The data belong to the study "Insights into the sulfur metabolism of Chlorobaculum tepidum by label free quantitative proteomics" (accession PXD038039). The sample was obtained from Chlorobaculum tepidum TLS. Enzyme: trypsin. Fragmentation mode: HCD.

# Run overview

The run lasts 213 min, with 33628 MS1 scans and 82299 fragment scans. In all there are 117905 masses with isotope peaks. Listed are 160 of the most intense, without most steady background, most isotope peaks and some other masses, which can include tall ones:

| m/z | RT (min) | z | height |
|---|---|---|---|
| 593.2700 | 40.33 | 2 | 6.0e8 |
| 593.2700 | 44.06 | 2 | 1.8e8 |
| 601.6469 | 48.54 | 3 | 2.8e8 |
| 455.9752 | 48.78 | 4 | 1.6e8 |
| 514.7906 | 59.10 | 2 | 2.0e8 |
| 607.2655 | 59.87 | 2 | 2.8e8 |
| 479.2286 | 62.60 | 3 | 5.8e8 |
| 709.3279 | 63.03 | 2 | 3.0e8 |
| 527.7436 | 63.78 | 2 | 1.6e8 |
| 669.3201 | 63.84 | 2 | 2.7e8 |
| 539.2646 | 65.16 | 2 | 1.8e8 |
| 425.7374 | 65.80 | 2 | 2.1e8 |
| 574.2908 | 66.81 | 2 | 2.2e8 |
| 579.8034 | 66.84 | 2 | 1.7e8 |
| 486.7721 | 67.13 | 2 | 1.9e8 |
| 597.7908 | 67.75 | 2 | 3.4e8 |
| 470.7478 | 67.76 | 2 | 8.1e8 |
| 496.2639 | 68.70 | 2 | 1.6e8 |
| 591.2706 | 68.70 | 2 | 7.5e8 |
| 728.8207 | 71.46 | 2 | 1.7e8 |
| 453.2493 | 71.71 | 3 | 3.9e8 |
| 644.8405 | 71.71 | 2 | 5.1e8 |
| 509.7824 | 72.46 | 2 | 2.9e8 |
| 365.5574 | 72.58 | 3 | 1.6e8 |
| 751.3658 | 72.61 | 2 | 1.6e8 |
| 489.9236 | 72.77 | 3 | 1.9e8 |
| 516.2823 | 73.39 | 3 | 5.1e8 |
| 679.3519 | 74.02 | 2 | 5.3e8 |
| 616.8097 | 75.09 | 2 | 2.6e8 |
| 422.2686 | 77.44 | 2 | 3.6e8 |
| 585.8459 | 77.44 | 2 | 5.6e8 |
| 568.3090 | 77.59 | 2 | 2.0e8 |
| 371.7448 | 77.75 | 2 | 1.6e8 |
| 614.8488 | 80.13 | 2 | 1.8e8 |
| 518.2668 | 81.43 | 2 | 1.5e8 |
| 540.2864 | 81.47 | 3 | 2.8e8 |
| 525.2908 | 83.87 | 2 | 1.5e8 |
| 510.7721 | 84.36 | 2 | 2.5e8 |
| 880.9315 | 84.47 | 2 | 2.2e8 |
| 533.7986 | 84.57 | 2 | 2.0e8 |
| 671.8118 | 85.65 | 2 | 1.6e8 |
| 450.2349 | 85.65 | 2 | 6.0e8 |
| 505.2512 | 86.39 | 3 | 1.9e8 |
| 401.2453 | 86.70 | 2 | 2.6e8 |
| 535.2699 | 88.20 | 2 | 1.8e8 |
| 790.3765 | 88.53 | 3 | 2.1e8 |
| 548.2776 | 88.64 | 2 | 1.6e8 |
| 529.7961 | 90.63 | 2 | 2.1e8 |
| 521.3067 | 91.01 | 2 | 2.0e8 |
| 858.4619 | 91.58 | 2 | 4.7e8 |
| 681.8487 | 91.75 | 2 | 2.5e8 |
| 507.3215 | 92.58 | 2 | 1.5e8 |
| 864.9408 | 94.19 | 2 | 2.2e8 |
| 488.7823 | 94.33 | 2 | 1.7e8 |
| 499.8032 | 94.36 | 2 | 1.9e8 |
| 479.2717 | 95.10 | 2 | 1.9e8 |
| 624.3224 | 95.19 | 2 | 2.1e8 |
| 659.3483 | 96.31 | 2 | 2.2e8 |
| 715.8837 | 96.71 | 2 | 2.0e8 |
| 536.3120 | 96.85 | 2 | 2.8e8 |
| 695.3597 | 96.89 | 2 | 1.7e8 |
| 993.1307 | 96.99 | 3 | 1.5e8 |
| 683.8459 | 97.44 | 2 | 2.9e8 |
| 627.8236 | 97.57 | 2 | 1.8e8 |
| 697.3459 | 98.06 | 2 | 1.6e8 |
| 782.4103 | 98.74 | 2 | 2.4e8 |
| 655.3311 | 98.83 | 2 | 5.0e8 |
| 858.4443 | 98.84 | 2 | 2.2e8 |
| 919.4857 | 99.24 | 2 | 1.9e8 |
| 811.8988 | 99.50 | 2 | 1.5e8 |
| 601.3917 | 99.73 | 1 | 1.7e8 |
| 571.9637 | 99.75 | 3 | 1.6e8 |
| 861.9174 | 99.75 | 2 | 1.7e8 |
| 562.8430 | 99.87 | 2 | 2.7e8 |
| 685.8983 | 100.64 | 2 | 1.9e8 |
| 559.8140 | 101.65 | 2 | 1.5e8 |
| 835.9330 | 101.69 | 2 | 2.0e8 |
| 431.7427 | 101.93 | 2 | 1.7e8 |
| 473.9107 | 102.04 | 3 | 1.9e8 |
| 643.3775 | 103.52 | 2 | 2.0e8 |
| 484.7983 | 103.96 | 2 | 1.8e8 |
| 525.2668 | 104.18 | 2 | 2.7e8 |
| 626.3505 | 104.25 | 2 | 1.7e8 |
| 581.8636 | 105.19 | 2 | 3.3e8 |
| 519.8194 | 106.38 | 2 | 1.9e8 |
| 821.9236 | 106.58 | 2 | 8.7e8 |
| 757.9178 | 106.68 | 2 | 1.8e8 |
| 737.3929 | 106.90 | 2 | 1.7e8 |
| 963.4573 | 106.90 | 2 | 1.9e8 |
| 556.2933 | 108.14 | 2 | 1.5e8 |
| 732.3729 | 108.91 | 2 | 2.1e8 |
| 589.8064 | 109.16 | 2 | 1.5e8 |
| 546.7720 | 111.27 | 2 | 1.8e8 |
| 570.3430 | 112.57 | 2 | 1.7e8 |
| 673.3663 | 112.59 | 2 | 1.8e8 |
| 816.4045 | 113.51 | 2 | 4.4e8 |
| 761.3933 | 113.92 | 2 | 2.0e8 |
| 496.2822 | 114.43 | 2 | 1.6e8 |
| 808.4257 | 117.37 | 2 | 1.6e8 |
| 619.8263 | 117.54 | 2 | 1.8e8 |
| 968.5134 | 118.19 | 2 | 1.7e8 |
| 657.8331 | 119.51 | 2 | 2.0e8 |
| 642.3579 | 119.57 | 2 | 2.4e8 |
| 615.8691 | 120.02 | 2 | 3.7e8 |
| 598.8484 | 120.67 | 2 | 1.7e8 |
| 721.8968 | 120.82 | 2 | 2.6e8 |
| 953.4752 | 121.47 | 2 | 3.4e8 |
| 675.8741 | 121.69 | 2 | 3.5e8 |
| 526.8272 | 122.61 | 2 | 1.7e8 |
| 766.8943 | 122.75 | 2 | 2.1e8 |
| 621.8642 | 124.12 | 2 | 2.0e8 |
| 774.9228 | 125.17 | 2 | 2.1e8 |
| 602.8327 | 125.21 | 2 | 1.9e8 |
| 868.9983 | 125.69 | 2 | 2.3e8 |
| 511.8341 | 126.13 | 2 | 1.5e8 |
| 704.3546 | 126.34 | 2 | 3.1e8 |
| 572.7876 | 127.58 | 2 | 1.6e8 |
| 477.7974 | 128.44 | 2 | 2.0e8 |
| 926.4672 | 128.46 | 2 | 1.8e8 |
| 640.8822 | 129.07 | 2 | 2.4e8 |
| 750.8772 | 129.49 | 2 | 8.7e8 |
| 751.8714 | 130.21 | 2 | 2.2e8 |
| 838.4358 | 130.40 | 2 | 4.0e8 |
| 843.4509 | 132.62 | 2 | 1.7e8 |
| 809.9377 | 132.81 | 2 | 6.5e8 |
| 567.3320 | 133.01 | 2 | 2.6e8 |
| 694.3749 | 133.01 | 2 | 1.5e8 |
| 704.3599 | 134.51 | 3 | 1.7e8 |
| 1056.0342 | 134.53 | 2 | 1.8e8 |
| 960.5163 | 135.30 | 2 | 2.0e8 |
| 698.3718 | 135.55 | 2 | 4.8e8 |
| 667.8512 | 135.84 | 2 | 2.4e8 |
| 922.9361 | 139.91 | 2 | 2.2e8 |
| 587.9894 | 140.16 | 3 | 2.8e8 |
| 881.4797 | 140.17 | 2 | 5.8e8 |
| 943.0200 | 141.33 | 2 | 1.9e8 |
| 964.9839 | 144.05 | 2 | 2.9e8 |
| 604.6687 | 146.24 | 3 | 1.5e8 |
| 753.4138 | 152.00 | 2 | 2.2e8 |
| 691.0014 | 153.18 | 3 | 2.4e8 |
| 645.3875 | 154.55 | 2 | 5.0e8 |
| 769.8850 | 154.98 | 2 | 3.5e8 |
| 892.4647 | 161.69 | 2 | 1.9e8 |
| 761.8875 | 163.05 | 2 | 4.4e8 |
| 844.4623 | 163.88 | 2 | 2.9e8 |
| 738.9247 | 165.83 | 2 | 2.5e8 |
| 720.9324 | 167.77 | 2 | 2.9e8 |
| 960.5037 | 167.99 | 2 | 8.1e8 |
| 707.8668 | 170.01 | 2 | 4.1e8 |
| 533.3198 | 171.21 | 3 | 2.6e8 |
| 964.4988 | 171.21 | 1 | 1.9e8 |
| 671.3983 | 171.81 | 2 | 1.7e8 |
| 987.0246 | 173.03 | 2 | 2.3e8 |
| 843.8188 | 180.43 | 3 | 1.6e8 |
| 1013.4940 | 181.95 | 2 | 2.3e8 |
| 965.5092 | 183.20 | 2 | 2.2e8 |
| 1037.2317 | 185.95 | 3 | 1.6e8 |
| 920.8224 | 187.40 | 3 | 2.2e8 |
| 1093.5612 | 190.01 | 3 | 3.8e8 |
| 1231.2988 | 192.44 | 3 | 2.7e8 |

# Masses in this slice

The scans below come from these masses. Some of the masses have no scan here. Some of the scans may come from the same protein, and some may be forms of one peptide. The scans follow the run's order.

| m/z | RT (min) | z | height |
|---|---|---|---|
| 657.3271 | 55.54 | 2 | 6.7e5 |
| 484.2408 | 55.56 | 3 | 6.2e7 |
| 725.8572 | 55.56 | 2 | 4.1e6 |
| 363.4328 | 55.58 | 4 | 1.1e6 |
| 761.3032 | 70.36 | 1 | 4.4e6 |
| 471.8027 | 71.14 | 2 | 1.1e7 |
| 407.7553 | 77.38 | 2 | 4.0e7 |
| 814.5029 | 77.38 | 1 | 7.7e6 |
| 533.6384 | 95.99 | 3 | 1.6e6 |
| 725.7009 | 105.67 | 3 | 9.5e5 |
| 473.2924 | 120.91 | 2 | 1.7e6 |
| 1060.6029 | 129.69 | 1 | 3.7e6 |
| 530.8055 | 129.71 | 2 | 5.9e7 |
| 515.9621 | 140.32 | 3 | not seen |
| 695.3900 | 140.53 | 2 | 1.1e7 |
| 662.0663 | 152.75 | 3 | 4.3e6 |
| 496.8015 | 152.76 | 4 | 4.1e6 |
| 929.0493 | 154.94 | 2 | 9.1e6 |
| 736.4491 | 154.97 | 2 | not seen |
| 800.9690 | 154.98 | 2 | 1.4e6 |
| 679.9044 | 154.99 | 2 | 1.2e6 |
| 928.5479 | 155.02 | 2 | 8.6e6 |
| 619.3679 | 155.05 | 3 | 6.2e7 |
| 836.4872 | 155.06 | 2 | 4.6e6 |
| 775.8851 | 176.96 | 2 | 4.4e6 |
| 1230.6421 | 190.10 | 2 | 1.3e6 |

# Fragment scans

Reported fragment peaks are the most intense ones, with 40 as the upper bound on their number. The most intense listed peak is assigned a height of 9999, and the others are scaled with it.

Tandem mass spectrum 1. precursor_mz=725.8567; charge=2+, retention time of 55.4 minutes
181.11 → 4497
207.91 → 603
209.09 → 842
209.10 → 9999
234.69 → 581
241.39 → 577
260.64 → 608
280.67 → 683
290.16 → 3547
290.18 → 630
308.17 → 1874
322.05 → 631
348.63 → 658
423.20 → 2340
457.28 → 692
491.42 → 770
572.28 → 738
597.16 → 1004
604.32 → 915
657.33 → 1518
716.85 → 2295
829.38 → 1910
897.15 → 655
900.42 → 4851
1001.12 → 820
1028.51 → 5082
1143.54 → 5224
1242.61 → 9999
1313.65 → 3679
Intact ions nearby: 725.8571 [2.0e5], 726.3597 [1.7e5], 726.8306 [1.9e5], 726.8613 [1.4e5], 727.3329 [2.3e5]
Best match: HAVDKAEQYAYR
Match probability: 99%
Source protein: Large ribosomal subunit protein bL20 (rplT, Q8KAM7)
Assignments:
181.11,a2
209.10,b2
290.16,b3-18
308.17,b3
423.20,b4
572.28,y4
604.32,b6-18
657.33,y11^2+
716.85,prec-18^2+
829.38,y6
900.42,y7
1028.51,y8
1143.54,y9
1242.61,y10
1313.65,y11

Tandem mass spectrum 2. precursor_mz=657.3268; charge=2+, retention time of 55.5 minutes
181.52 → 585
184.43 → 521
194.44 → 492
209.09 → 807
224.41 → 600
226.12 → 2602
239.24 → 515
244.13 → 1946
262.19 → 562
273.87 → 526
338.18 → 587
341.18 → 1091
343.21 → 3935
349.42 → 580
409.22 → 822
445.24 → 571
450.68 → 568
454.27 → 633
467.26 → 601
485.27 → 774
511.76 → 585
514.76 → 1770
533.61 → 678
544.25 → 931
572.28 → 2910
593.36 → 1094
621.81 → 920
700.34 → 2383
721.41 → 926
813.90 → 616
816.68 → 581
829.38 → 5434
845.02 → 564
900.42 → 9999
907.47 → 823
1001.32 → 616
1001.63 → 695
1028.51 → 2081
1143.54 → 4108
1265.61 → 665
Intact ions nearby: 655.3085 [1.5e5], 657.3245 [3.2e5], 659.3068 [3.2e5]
Against scan 1, the neutral mass is about 137.06 Da lighter. The two peak together, so the shorter may have broken off the longer in the ion source. Shared peaks include that scan's y4, y6, y7, y8 and y9.
Best match: AVDKAEQYAYR
Match probability: 99%
Source protein: Large ribosomal subunit protein bL20 (rplT, Q8KAM7)
Assignments:
244.13,int. DK
338.18,y2
409.22,y3
467.26,b5-18
485.27,b5
514.76,y8^2+
572.28,y4
621.81,y10^2+
700.34,y5
829.38,y6
900.42,y7
1028.51,y8
1143.54,y9

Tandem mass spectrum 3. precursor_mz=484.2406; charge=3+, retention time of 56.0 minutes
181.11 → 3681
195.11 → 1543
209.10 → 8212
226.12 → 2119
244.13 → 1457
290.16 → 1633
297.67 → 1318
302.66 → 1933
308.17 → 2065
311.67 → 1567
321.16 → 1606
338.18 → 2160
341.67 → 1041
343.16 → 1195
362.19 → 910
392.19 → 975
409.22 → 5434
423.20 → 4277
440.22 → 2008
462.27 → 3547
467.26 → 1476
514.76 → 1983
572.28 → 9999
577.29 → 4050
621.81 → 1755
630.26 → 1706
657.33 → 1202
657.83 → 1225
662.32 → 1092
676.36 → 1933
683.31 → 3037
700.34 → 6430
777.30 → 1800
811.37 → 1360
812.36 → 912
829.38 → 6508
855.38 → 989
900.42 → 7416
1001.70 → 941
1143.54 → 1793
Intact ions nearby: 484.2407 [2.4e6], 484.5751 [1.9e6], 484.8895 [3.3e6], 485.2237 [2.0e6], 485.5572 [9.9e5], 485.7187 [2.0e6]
The same neutral mass as scan 1, in a different charge state. The peaks in common include scan 1's b2, b3, b4, y4, y6, y7, y9 and y11^2+.
Best match: HAVDKAEQYAYR
Match probability: 99%
Source protein: Large ribosomal subunit protein bL20 (rplT, Q8KAM7)
Assignments:
181.11,a2
209.10,b2
244.13,int. DK
290.16,b3-18
302.66,b6-18^2+
308.17,b3
311.67,b6^2+
321.16,y2-17
338.18,y2
392.19,y3-17
409.22,y3
423.20,b4
440.22,b8^2+
514.76,y8^2+
572.28,y4
621.81,y10^2+
657.33,y11^2+
657.83,y11^2+ isotope
683.31,y5-17
700.34,y5
811.37,y6-18
812.36,y6-17
829.38,y6
900.42,y7
1143.54,y9
Probable second peptide in the scan: FSHGGSGM[Oxidation]VDSISR/3 at m/z 484.89, with y4 462.27, y5 577.29, b7 630.26, y6 676.36, b8 777.30

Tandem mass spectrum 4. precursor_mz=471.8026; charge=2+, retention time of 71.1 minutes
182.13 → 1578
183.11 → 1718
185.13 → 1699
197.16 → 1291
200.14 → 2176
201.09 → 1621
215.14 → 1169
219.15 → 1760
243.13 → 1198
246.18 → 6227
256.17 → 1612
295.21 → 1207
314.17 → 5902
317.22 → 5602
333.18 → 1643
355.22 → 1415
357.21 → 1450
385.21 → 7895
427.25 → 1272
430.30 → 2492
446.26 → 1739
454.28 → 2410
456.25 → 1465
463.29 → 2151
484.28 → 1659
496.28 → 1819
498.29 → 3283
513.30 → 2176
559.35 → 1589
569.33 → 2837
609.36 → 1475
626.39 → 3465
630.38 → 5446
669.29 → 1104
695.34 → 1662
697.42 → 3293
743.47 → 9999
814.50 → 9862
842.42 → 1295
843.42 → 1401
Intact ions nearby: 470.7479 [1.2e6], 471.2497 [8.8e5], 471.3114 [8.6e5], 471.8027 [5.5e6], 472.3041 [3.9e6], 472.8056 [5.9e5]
Best match: KALAEIAVK
Match probability: 99%
Source protein: Large ribosomal subunit protein bL20 (rplT, Q8KAM7)
Assignments:
182.13,b2-18
183.11,b2-17
185.13,int. AL
200.14,b2
201.09,int. AE
215.14,int. EI-28
243.13,int. EI
246.18,y2
256.17,int. ALA
295.21,b3-18
314.17,int. LAE
317.22,y3
385.21,int. ALAE
427.25,int. LAEI
430.30,y4
463.29,prec-17^2+
496.28,b5-17
513.30,b5
559.35,y5
609.36,b6-17
626.39,b6
630.38,y6
697.42,b7
743.47,y7
814.50,y8

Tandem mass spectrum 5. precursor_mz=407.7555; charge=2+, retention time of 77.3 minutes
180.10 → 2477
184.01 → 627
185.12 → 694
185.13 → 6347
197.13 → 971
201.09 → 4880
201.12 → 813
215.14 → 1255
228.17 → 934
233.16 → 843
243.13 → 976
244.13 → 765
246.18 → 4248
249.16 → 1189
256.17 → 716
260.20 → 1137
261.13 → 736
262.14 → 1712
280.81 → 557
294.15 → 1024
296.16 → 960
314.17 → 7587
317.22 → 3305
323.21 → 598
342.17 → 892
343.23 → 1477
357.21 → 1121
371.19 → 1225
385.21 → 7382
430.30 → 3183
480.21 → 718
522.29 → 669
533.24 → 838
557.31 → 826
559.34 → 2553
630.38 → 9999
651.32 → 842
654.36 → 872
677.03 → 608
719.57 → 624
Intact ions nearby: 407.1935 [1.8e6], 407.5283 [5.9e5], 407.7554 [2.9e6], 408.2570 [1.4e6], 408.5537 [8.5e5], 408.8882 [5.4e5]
Against scan 4, this peptide measures about 128.09 Da lighter. The peaks in common include that scan's y2, y3, y4, y5 and y6. Moved by the same mass: scan 4's b5 to 385.21 (b4 here).
Best match: ALAEIAVK
Match probability: 99%
Source protein: Large ribosomal subunit protein bL20 (rplT, Q8KAM7)
Assignments:
185.13,b2
201.09,int. AE
215.14,int. EI-28
228.17,a3
243.13,int. EI
246.18,y2
256.17,b3
296.16,int. LAE-18
314.17,int. LAE
317.22,y3
357.21,a4
385.21,b4
430.30,y4
559.34,y5
630.38,y6

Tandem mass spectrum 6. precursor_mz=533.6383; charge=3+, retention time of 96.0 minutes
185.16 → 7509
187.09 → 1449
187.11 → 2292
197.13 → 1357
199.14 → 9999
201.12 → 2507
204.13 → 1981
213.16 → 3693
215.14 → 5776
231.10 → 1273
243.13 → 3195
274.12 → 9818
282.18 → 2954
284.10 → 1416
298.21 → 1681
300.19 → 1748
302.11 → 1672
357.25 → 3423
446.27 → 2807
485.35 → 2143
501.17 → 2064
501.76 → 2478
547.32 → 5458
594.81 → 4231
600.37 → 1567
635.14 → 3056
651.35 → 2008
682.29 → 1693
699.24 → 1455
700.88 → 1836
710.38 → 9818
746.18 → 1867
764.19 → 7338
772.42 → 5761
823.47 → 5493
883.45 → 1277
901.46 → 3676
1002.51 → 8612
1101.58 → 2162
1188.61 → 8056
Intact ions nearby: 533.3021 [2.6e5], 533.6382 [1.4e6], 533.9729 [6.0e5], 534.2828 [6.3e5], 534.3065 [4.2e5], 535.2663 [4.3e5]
Best match: VVVISVTEGDDKPLK
Match probability: 99%
Source protein: Hydrogenase accessory protein HypB (hypB, Q8KBI9)
Assignments:
199.14,b2
282.18,int. VIS-18
298.21,b3
300.19,int. VIS
357.25,y3
485.35,y4
501.76,y9^2+
594.81,y11^2+
600.37,y5
651.35,y12^2+
700.88,y13^2+
772.42,y7
883.45,y8-18
901.46,y8
1002.51,y9
1101.58,y10
1188.61,y11

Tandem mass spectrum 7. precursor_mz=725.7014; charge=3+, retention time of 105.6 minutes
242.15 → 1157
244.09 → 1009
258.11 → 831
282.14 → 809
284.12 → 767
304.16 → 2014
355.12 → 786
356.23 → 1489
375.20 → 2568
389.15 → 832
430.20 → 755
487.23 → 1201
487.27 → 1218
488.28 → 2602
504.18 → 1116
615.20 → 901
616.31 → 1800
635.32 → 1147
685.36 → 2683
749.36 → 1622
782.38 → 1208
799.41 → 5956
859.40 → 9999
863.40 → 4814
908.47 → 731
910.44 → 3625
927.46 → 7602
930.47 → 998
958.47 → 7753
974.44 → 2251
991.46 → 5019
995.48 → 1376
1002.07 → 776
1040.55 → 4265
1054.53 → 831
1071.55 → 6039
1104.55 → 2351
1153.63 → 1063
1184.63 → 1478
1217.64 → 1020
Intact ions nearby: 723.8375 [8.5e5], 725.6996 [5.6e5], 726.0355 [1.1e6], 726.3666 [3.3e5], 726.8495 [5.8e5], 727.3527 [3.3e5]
Best match: KVQMEQDVLLQNNM[Oxidation]LAER
Match probability: 99%
Source protein: Hydrogenase accessory protein HypB (hypB, Q8KBI9)
Assignments:
242.15,int. LQ
244.09,int. QD
258.11,int. EQ
304.16,y2
356.23,b3
375.20,y3
389.15,int. QME
430.20,b7^2+
487.23,y8-18^2+
487.27,b4
488.28,y4
504.18,int. MEQD
616.31,b5
635.32,y5
685.36,y6-64
749.36,y6
799.41,y7-64
859.40,b7
863.40,y7
910.44,y15^2+
927.46,b16-18^2+
930.47,a8
958.47,b8
974.44,y8-17
991.46,y8
1040.55,y9-64
1054.53,b9-17
1071.55,b9
1104.55,y9
1153.63,y10-64
1184.63,b10
1217.64,y10

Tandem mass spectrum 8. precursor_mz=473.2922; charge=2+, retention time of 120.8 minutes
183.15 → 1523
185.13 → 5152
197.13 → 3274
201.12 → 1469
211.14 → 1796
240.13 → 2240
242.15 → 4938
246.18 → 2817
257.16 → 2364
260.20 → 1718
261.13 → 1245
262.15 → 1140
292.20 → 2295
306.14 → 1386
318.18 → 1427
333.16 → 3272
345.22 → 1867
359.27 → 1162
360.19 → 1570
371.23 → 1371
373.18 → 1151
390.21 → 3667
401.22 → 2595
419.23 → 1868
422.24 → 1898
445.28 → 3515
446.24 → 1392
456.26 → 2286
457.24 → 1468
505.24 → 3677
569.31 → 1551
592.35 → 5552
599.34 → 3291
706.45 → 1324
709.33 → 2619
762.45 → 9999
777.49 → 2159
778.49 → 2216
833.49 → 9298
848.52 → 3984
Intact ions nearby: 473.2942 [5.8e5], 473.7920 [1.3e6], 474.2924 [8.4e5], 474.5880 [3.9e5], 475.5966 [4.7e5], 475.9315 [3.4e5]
Best match: PAAFSLIVK
Match probability: 85%
Source protein: Large ribosomal subunit protein bL20 (rplT, Q8KAM7)
Assignments:
240.13,b3
246.18,y2
359.27,y3
569.31,b6-18
706.45,y6
777.49,y7
848.52,y8

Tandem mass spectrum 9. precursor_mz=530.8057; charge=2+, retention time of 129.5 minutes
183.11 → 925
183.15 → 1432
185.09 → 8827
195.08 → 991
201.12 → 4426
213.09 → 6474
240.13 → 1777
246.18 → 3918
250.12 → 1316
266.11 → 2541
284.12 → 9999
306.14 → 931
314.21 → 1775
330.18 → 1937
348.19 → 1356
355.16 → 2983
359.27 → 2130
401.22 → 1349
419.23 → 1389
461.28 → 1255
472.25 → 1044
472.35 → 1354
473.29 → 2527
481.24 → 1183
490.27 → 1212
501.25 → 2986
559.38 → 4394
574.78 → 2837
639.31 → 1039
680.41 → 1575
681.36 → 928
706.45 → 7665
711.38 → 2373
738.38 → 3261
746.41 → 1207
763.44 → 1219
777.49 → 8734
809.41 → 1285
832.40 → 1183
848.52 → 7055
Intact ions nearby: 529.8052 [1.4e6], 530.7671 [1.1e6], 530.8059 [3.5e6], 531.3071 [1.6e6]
Relative to scan 8, this peptide measures about 115.03 Da heavier. Shared peaks include that scan's y2, y3, y6, y7 and y8. Shifted by that mass: scan 8's b3 to 355.16 (b4 here).
Best match: DPAAFSLIVK
Match probability: 99%
Source protein: Large ribosomal subunit protein bL20 (rplT, Q8KAM7)
Assignments:
183.11,int. SL-18
185.09,a2
195.08,b2-18
201.12,int. SL
213.09,b2
240.13,int. PAA
246.18,y2
266.11,b3-18
284.12,b3
306.14,int. AFS
314.21,int. SLI
330.18,int. FSL-18
348.19,int. FSL
355.16,b4
359.27,y3
419.23,int. AFSL
461.28,int. FSLI
472.35,y4
473.29,y9^2+
559.38,y5
706.45,y6
777.49,y7
848.52,y8

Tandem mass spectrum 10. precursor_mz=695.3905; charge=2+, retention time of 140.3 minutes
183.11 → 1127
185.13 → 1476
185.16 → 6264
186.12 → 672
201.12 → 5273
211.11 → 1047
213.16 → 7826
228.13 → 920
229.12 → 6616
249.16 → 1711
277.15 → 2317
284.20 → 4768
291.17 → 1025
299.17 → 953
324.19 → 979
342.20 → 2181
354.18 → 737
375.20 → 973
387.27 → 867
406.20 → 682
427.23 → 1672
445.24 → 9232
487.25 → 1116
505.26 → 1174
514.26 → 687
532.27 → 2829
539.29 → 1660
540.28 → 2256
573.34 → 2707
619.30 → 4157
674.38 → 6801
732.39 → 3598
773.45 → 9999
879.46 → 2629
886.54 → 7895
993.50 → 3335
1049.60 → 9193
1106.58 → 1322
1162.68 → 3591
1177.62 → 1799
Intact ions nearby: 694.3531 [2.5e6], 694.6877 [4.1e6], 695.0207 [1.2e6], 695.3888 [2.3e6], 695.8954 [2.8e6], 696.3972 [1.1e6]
Best match: VLALNFLSSPGSGK
Match probability: 99%
Source protein: Hydrogenase accessory protein HypB (hypB, Q8KBI9)
Assignments:
183.11,int. LS-18
185.13,int. LA
185.16,a2
186.12,y2-18
201.12,int. LS
213.16,b2
228.13,int. LN
284.20,b3
291.17,y3
299.17,int. ALN
375.20,int. LNF
427.23,y5-18
445.24,y5
514.26,y6-18
532.27,y6
619.30,y7
732.39,y8
879.46,y9
993.50,y10
1106.58,y11
1177.62,y12
Probable second peptide in the scan: EVIYLVTGEIVR/2 at m/z 695.90, with b2 229.12, b3 342.20, y3 387.27, b4 505.26, y5 573.34, y6 674.38, y7 773.45, y8 886.54, y9 1049.60, y10 1162.68

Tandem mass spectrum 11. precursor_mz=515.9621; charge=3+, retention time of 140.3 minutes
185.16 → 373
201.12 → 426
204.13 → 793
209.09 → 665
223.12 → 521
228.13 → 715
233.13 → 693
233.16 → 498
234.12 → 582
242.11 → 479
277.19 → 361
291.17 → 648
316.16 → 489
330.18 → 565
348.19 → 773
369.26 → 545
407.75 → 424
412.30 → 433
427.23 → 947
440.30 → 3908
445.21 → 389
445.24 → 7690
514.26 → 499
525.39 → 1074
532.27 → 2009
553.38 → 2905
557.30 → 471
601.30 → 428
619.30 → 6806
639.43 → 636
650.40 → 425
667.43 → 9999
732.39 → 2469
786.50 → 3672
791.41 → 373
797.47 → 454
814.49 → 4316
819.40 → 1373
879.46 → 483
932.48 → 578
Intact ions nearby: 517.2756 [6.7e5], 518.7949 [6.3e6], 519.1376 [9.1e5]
Relative to scan 10, the neutral mass is about 156.10 Da heavier. Recurring here: scan 10's y3, y5, y6, y7, y8 and y9. Moved by the same mass: scan 10's b2 to 369.26 (b3 here), b3 to 440.30 (b4 here).
Best match: RVLALNFLSSPGSGK
Match probability: 99%
Source protein: Hydrogenase accessory protein HypB (hypB, Q8KBI9)
Assignments:
201.12,int. LS
204.13,y2
223.12,y5^2+
228.13,int. LN
242.11,int. SPG
277.19,b5^2+
291.17,y3
330.18,y4-18
348.19,y4
369.26,b3
407.75,b7^2+
412.30,a4
427.23,y5-18
440.30,b4
445.24,y5
514.26,y6-18
525.39,a5
532.27,y6
553.38,b5
601.30,y7-18
619.30,y7
639.43,a6
650.40,b6-17
667.43,b6
732.39,y8
786.50,a7
797.47,b7-17
814.49,b7
879.46,y9

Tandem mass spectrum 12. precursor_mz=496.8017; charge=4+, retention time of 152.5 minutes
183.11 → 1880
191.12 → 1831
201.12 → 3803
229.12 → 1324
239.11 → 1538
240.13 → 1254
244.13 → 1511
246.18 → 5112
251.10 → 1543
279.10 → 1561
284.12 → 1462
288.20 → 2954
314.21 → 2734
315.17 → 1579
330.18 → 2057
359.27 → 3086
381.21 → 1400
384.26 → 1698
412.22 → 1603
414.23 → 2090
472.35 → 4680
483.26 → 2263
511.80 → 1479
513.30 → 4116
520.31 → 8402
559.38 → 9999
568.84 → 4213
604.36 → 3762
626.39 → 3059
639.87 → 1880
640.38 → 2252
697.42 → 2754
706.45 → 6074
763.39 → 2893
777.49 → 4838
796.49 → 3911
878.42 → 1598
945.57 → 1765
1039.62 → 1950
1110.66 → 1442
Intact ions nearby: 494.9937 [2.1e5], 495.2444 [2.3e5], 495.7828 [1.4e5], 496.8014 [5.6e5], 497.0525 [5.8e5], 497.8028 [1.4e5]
Compared with scan 9, the neutral mass is about 923.58 Da heavier. Shared peaks include that scan's y2, y3, y4, y5, y6 and y7.
Best match: KALAEIAVKDPAAFSLIVK
Match probability: 99%
Source protein: Large ribosomal subunit protein bL20 (rplT, Q8KAM7)
Assignments:
183.11,b2-17
201.12,int. SL
240.13,int. PAA
244.13,int. KD
246.18,y2
284.12,int. DPA
314.21,int. SLI
359.27,y3
384.26,b4
412.22,int. KDPA
414.23,int. AVKD
472.35,y4
511.80,b10-17^2+
513.30,b5
520.31,b10^2+
559.38,y5
568.84,b11^2+
604.36,b12^2+
626.39,b6
639.87,b13^2+
640.38,b13^2+ isotope
697.42,b7
706.45,y6
777.49,y7
796.49,b8
945.57,y9
1039.62,b10

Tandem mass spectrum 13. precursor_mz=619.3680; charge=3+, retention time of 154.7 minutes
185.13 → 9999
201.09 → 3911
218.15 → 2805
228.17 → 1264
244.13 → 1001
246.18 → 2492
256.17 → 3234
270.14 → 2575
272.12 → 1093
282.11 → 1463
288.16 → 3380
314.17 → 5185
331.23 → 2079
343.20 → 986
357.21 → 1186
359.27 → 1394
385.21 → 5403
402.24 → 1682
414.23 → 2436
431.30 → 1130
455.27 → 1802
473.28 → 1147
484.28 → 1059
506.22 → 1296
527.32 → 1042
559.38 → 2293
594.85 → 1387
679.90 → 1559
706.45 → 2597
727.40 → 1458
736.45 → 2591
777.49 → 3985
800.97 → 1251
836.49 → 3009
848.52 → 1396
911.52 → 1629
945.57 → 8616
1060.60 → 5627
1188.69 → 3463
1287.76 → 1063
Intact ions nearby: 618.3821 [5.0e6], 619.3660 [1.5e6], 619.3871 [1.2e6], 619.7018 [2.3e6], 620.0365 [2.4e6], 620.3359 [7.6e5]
Compared with scan 12, the neutral mass is about 128.10 Da lighter. Shared peaks include that scan's y2, y3, y5, y6, y7 and y9. Shifted by that mass: scan 12's b4 to 256.17 (b3 here), b5 to 385.21 (b4 here), b10 to 911.52 (b9 here).
Best match: ALAEIAVKDPAAFSLIVK
Match probability: 99%
Source protein: Large ribosomal subunit protein bL20 (rplT, Q8KAM7)
Assignments:
185.13,b2
201.09,int. AE
228.17,a3
244.13,int. KD
246.18,y2
256.17,b3
314.17,int. LAE
343.20,int. VKD
357.21,a4
359.27,y3
385.21,b4
414.23,int. AVKD
559.38,y5
594.85,y11^2+
679.90,y13^2+
706.45,y6
736.45,y14^2+
777.49,y7
800.97,y15^2+
836.49,y16^2+
848.52,y8
911.52,b9
945.57,y9
1060.60,y10
1188.69,y11
1287.76,y12

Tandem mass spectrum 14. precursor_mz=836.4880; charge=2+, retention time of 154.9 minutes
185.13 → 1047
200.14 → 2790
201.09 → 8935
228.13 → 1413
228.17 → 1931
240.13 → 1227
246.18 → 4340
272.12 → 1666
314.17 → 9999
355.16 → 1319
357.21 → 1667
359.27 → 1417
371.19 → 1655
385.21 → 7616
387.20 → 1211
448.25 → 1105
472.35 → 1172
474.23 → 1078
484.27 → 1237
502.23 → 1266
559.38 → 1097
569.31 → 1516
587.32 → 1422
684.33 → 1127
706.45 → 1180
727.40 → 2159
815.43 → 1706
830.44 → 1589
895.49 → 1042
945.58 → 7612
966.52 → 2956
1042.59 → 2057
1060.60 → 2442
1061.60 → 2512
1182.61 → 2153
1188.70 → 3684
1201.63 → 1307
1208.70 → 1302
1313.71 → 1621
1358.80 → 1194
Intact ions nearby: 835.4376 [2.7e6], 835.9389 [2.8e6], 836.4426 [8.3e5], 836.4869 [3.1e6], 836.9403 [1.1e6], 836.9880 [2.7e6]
Compared with scan 13, the neutral mass is about 184.12 Da lighter. The two peak together, so the shorter may have broken off the longer in the ion source. Recurring here: that scan's y2, y3, y5, y6, y9, y10 and y11. Moved by the same mass: scan 13's b4 to 201.09 (b2 here), b9 to 727.40 (b7 here).
Best match: AEIAVKDPAAFSLIVK
Match probability: 99%
Source protein: Large ribosomal subunit protein bL20 (rplT, Q8KAM7)
Assignments:
185.13,int. IA
201.09,b2
228.17,y2-18
240.13,int. PAA
246.18,y2
314.17,b3
355.16,int. DPAA
357.21,a4
359.27,y3
385.21,b4
387.20,int. PAAF
448.25,b9^2+
472.35,y4
474.23,int. PAAFS
484.27,b5
559.38,y5
587.32,int. PAAFSL
706.45,y6
727.40,b7
895.49,b9
945.58,y9
966.52,b10
1042.59,y10-18
1060.60,y10
1061.60,y10 isotope
1182.61,b12-18
1188.70,y11
1313.71,b13
1358.80,y13

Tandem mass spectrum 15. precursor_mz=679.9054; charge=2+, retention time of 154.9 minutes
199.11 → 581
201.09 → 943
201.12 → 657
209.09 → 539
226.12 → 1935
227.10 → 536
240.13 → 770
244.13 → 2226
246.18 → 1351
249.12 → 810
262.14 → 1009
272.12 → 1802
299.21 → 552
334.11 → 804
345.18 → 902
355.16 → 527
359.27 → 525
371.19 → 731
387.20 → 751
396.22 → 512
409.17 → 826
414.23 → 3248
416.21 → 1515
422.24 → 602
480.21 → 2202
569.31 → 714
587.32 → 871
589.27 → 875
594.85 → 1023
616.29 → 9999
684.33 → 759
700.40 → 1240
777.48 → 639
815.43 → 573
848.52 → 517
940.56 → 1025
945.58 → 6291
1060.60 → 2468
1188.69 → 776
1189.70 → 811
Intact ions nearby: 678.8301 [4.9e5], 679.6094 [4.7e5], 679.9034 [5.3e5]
Relative to scan 9, this peptide measures about 298.20 Da heavier. The peaks in common include scan 9's y2, y3, y7 and y8.
Best match: AVKDPAAFSLIVK
Match probability: 99%
Source protein: Large ribosomal subunit protein bL20 (rplT, Q8KAM7)
Assignments:
240.13,int. PAA
246.18,y2
299.21,b3
355.16,int. DPAA
359.27,y3
387.20,int. PAAF
396.22,b4-18
414.23,b4
587.32,int. PAAFSL
594.85,y11^2+
777.48,y7
848.52,y8
945.58,y9
1060.60,y10
1188.69,y11
1189.70,y11 isotope

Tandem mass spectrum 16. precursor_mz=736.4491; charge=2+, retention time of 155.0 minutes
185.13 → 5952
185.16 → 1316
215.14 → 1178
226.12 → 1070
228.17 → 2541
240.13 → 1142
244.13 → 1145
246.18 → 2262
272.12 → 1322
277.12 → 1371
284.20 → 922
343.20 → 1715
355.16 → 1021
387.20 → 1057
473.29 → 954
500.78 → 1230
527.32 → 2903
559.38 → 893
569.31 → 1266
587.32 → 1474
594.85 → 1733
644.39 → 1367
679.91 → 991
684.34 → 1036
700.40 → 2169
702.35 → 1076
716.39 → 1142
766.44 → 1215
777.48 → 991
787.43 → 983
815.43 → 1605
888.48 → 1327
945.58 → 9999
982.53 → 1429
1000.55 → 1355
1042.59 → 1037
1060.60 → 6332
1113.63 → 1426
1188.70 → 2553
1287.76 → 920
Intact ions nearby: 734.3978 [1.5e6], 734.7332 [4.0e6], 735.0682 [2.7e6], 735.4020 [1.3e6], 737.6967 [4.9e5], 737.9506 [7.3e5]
Compared with scan 15, the neutral mass is about 113.09 Da heavier. Recurring here: that scan's y2, y7, y9, y10, y11 and y11^2+. Moved by the same mass: that scan's b4 to 527.32 (b5 here).
Best match: IAVKDPAAFSLIVK
Match probability: 99%
Source protein: Large ribosomal subunit protein bL20 (rplT, Q8KAM7)
Assignments:
185.13,b2
228.17,y2-18
240.13,int. PAA
244.13,int. KD
246.18,y2
284.20,b3
343.20,int. VKD
355.16,int. DPAA
387.20,int. PAAF
473.29,y9^2+
500.78,b10^2+
527.32,b5
559.38,y5
587.32,int. PAAFSL
594.85,y11^2+
644.39,y12^2+
679.91,y13^2+
766.44,b8
777.48,y7
945.58,y9
982.53,b10-18
1000.55,b10
1042.59,y10-18
1060.60,y10
1113.63,b11
1188.70,y11
1287.76,y12

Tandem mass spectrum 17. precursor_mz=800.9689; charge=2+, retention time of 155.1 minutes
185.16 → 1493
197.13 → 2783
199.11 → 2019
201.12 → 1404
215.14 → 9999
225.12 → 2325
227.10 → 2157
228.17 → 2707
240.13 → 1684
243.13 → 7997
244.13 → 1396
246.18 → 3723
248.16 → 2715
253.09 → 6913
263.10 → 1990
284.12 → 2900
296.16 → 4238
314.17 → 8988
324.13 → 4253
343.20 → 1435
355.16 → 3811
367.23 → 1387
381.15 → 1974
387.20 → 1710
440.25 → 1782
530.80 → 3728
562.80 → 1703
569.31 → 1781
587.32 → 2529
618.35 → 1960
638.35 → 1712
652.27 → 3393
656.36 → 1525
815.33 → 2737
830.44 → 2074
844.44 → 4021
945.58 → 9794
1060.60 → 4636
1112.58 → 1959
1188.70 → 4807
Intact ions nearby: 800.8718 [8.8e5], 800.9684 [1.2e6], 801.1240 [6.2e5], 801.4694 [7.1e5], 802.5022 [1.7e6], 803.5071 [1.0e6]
Against scan 14, the neutral mass is about 71.04 Da lighter. The peaks in common include that scan's y2, y9, y10 and y11. Shifted by that mass: scan 14's b3 to 243.13 (b2 here), b4 to 314.17 (b3 here), b7 to 656.36 (b6 here).
Best match: EIAVKDPAAFSLIVK
Match probability: 90%
Source protein: Large ribosomal subunit protein bL20 (rplT, Q8KAM7)
Assignments:
201.12,int. SL
215.14,a2
225.12,b2-18
228.17,y2-18
240.13,int. PAA
243.13,b2
244.13,int. KD
246.18,y2
284.12,int. DPA
296.16,b3-18
314.17,b3
343.20,int. VKD
355.16,int. DPAA
387.20,int. PAAF
440.25,int. VKDP
530.80,y10^2+
587.32,int. PAAFSL
638.35,b6-18
656.36,b6
945.58,y9
1060.60,y10
1188.70,y11

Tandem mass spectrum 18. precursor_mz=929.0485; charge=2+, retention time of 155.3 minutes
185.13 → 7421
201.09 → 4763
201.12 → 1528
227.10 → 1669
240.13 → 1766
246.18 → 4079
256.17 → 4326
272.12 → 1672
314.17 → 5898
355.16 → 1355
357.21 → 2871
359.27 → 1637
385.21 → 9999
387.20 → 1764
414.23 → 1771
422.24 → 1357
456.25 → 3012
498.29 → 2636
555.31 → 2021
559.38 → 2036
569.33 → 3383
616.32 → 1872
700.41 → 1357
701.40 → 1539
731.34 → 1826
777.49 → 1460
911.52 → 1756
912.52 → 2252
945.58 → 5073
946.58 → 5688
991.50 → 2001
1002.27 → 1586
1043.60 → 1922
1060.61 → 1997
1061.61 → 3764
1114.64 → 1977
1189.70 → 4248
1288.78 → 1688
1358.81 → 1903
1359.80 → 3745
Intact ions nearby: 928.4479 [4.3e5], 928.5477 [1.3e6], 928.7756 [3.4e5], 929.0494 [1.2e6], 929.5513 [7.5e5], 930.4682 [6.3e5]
Best match: ALAEIAVKDPAAFSLIVK via the M+1 peak
Match probability: 99%
Source protein: Large ribosomal subunit protein bL20 (rplT, Q8KAM7)
Assignments:
185.13,b2
201.09,int. AE
201.12,int. SL
240.13,int. PAA
246.18,y2
256.17,b3
314.17,int. LAE
355.16,int. DPAA
357.21,a4
359.27,y3
385.21,b4
387.20,int. PAAF
414.23,int. AVKD
498.29,b5
559.38,y5
569.33,b6
777.49,y7
911.52,b9
912.52,b9 isotope
945.58,y9
946.58,y9 isotope
1060.61,y10
1061.61,b11-18
1358.81,y13
1359.80,y13 isotope

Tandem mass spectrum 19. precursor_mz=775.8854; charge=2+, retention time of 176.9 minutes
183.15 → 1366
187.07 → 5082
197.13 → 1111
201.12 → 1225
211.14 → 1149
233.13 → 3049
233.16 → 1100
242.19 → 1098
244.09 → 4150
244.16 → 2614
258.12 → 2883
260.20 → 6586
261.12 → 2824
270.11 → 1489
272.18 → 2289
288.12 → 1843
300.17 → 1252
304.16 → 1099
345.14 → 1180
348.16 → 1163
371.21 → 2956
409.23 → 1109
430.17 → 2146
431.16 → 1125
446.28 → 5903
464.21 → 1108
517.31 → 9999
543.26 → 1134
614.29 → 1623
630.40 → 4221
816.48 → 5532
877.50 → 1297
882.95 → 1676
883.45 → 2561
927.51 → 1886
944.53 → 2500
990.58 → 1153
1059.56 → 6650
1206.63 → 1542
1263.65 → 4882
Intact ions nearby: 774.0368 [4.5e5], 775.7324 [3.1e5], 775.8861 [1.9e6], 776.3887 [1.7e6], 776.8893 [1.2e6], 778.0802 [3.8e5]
Best match: TGEGFDQWIAWLK
Match probability: 99%
Source protein: Hydrogenase accessory protein HypB (hypB, Q8KBI9)
Assignments:
187.07,int. GE
242.19,y2-18
244.09,int. DQ
258.12,int. AW
260.20,y2
270.11,b3-18
272.18,int. WI-28
288.12,b3
300.17,int. WI
345.14,b4
371.21,int. WIA
430.17,int. DQW
446.28,y3
517.31,y4
543.26,int. DQWI
630.40,y5
816.48,y6
927.51,y7-17
944.53,y7
1059.56,y8
1206.63,y9
1263.65,y10

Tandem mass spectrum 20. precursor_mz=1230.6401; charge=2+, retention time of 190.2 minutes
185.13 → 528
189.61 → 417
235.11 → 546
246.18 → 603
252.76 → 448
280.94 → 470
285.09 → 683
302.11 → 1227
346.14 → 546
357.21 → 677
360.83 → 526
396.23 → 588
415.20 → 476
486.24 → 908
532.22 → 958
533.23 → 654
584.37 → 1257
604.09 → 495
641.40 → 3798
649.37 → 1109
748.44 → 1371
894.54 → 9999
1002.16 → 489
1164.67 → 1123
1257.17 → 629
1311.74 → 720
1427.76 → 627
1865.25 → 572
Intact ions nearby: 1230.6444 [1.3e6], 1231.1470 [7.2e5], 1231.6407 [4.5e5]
Best match: unidentified
Part of the spectrum fits: LAWDFTWLDFGNVPGVGPLQVK/2 at m/z 1230.14, with b2 185.13, y2 246.18, b4 486.24, y5 584.37, y6 641.40, y9 894.54, y12 1164.67, y13 1311.74

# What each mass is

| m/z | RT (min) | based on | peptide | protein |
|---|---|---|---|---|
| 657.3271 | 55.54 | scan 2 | AVDKAEQYAYR | rplT |
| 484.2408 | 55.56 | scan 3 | HAVDKAEQYAYR | rplT |
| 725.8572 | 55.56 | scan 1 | HAVDKAEQYAYR | rplT |
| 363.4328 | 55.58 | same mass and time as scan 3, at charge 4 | HAVDKAEQYAYR | rplT |
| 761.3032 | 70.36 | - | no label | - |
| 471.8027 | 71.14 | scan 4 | KALAEIAVK | rplT |
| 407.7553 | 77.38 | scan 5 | ALAEIAVK | rplT |
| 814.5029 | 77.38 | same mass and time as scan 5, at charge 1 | ALAEIAVK | rplT |
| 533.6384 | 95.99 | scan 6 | VVVISVTEGDDKPLK | hypB |
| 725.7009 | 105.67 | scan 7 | KVQMEQDVLLQNNM[Oxidation]LAER | hypB |
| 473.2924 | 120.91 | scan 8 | PAAFSLIVK | rplT |
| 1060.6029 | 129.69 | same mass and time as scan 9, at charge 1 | DPAAFSLIVK | rplT |
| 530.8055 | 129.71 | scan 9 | DPAAFSLIVK | rplT |
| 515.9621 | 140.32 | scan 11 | RVLALNFLSSPGSGK | hypB |
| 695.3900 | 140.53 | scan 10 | VLALNFLSSPGSGK | hypB |
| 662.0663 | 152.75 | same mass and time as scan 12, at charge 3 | KALAEIAVKDPAAFSLIVK | rplT |
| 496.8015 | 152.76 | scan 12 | KALAEIAVKDPAAFSLIVK | rplT |
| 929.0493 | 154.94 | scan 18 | ALAEIAVKDPAAFSLIVK via the M+1 peak | rplT |
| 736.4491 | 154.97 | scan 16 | IAVKDPAAFSLIVK | rplT |
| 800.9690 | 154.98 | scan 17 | EIAVKDPAAFSLIVK | rplT |
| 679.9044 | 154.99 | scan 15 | AVKDPAAFSLIVK | rplT |
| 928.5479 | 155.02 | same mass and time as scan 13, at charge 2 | ALAEIAVKDPAAFSLIVK | rplT |
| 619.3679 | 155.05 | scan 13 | ALAEIAVKDPAAFSLIVK | rplT |
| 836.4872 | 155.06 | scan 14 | AEIAVKDPAAFSLIVK | rplT |
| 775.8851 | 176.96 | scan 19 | TGEGFDQWIAWLK | hypB |
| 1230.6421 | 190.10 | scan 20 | no label | - |

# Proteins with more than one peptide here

- Scans 1, 2, 3, 4, 5, 8, 9, 12, 13, 14, 15, 16, 17 and 18: 12 peptides of Large ribosomal subunit protein bL20 (rplT, Q8KAM7). These scans cover residues 37-48 and 93-111 of its 115 residues.
- Scans 6, 7, 10, 11 and 19: 5 peptides of Hydrogenase accessory protein HypB (hypB, Q8KBI9). These scans cover residues 65-82, 91-105, 198-212 and 261-273 of its 279 residues.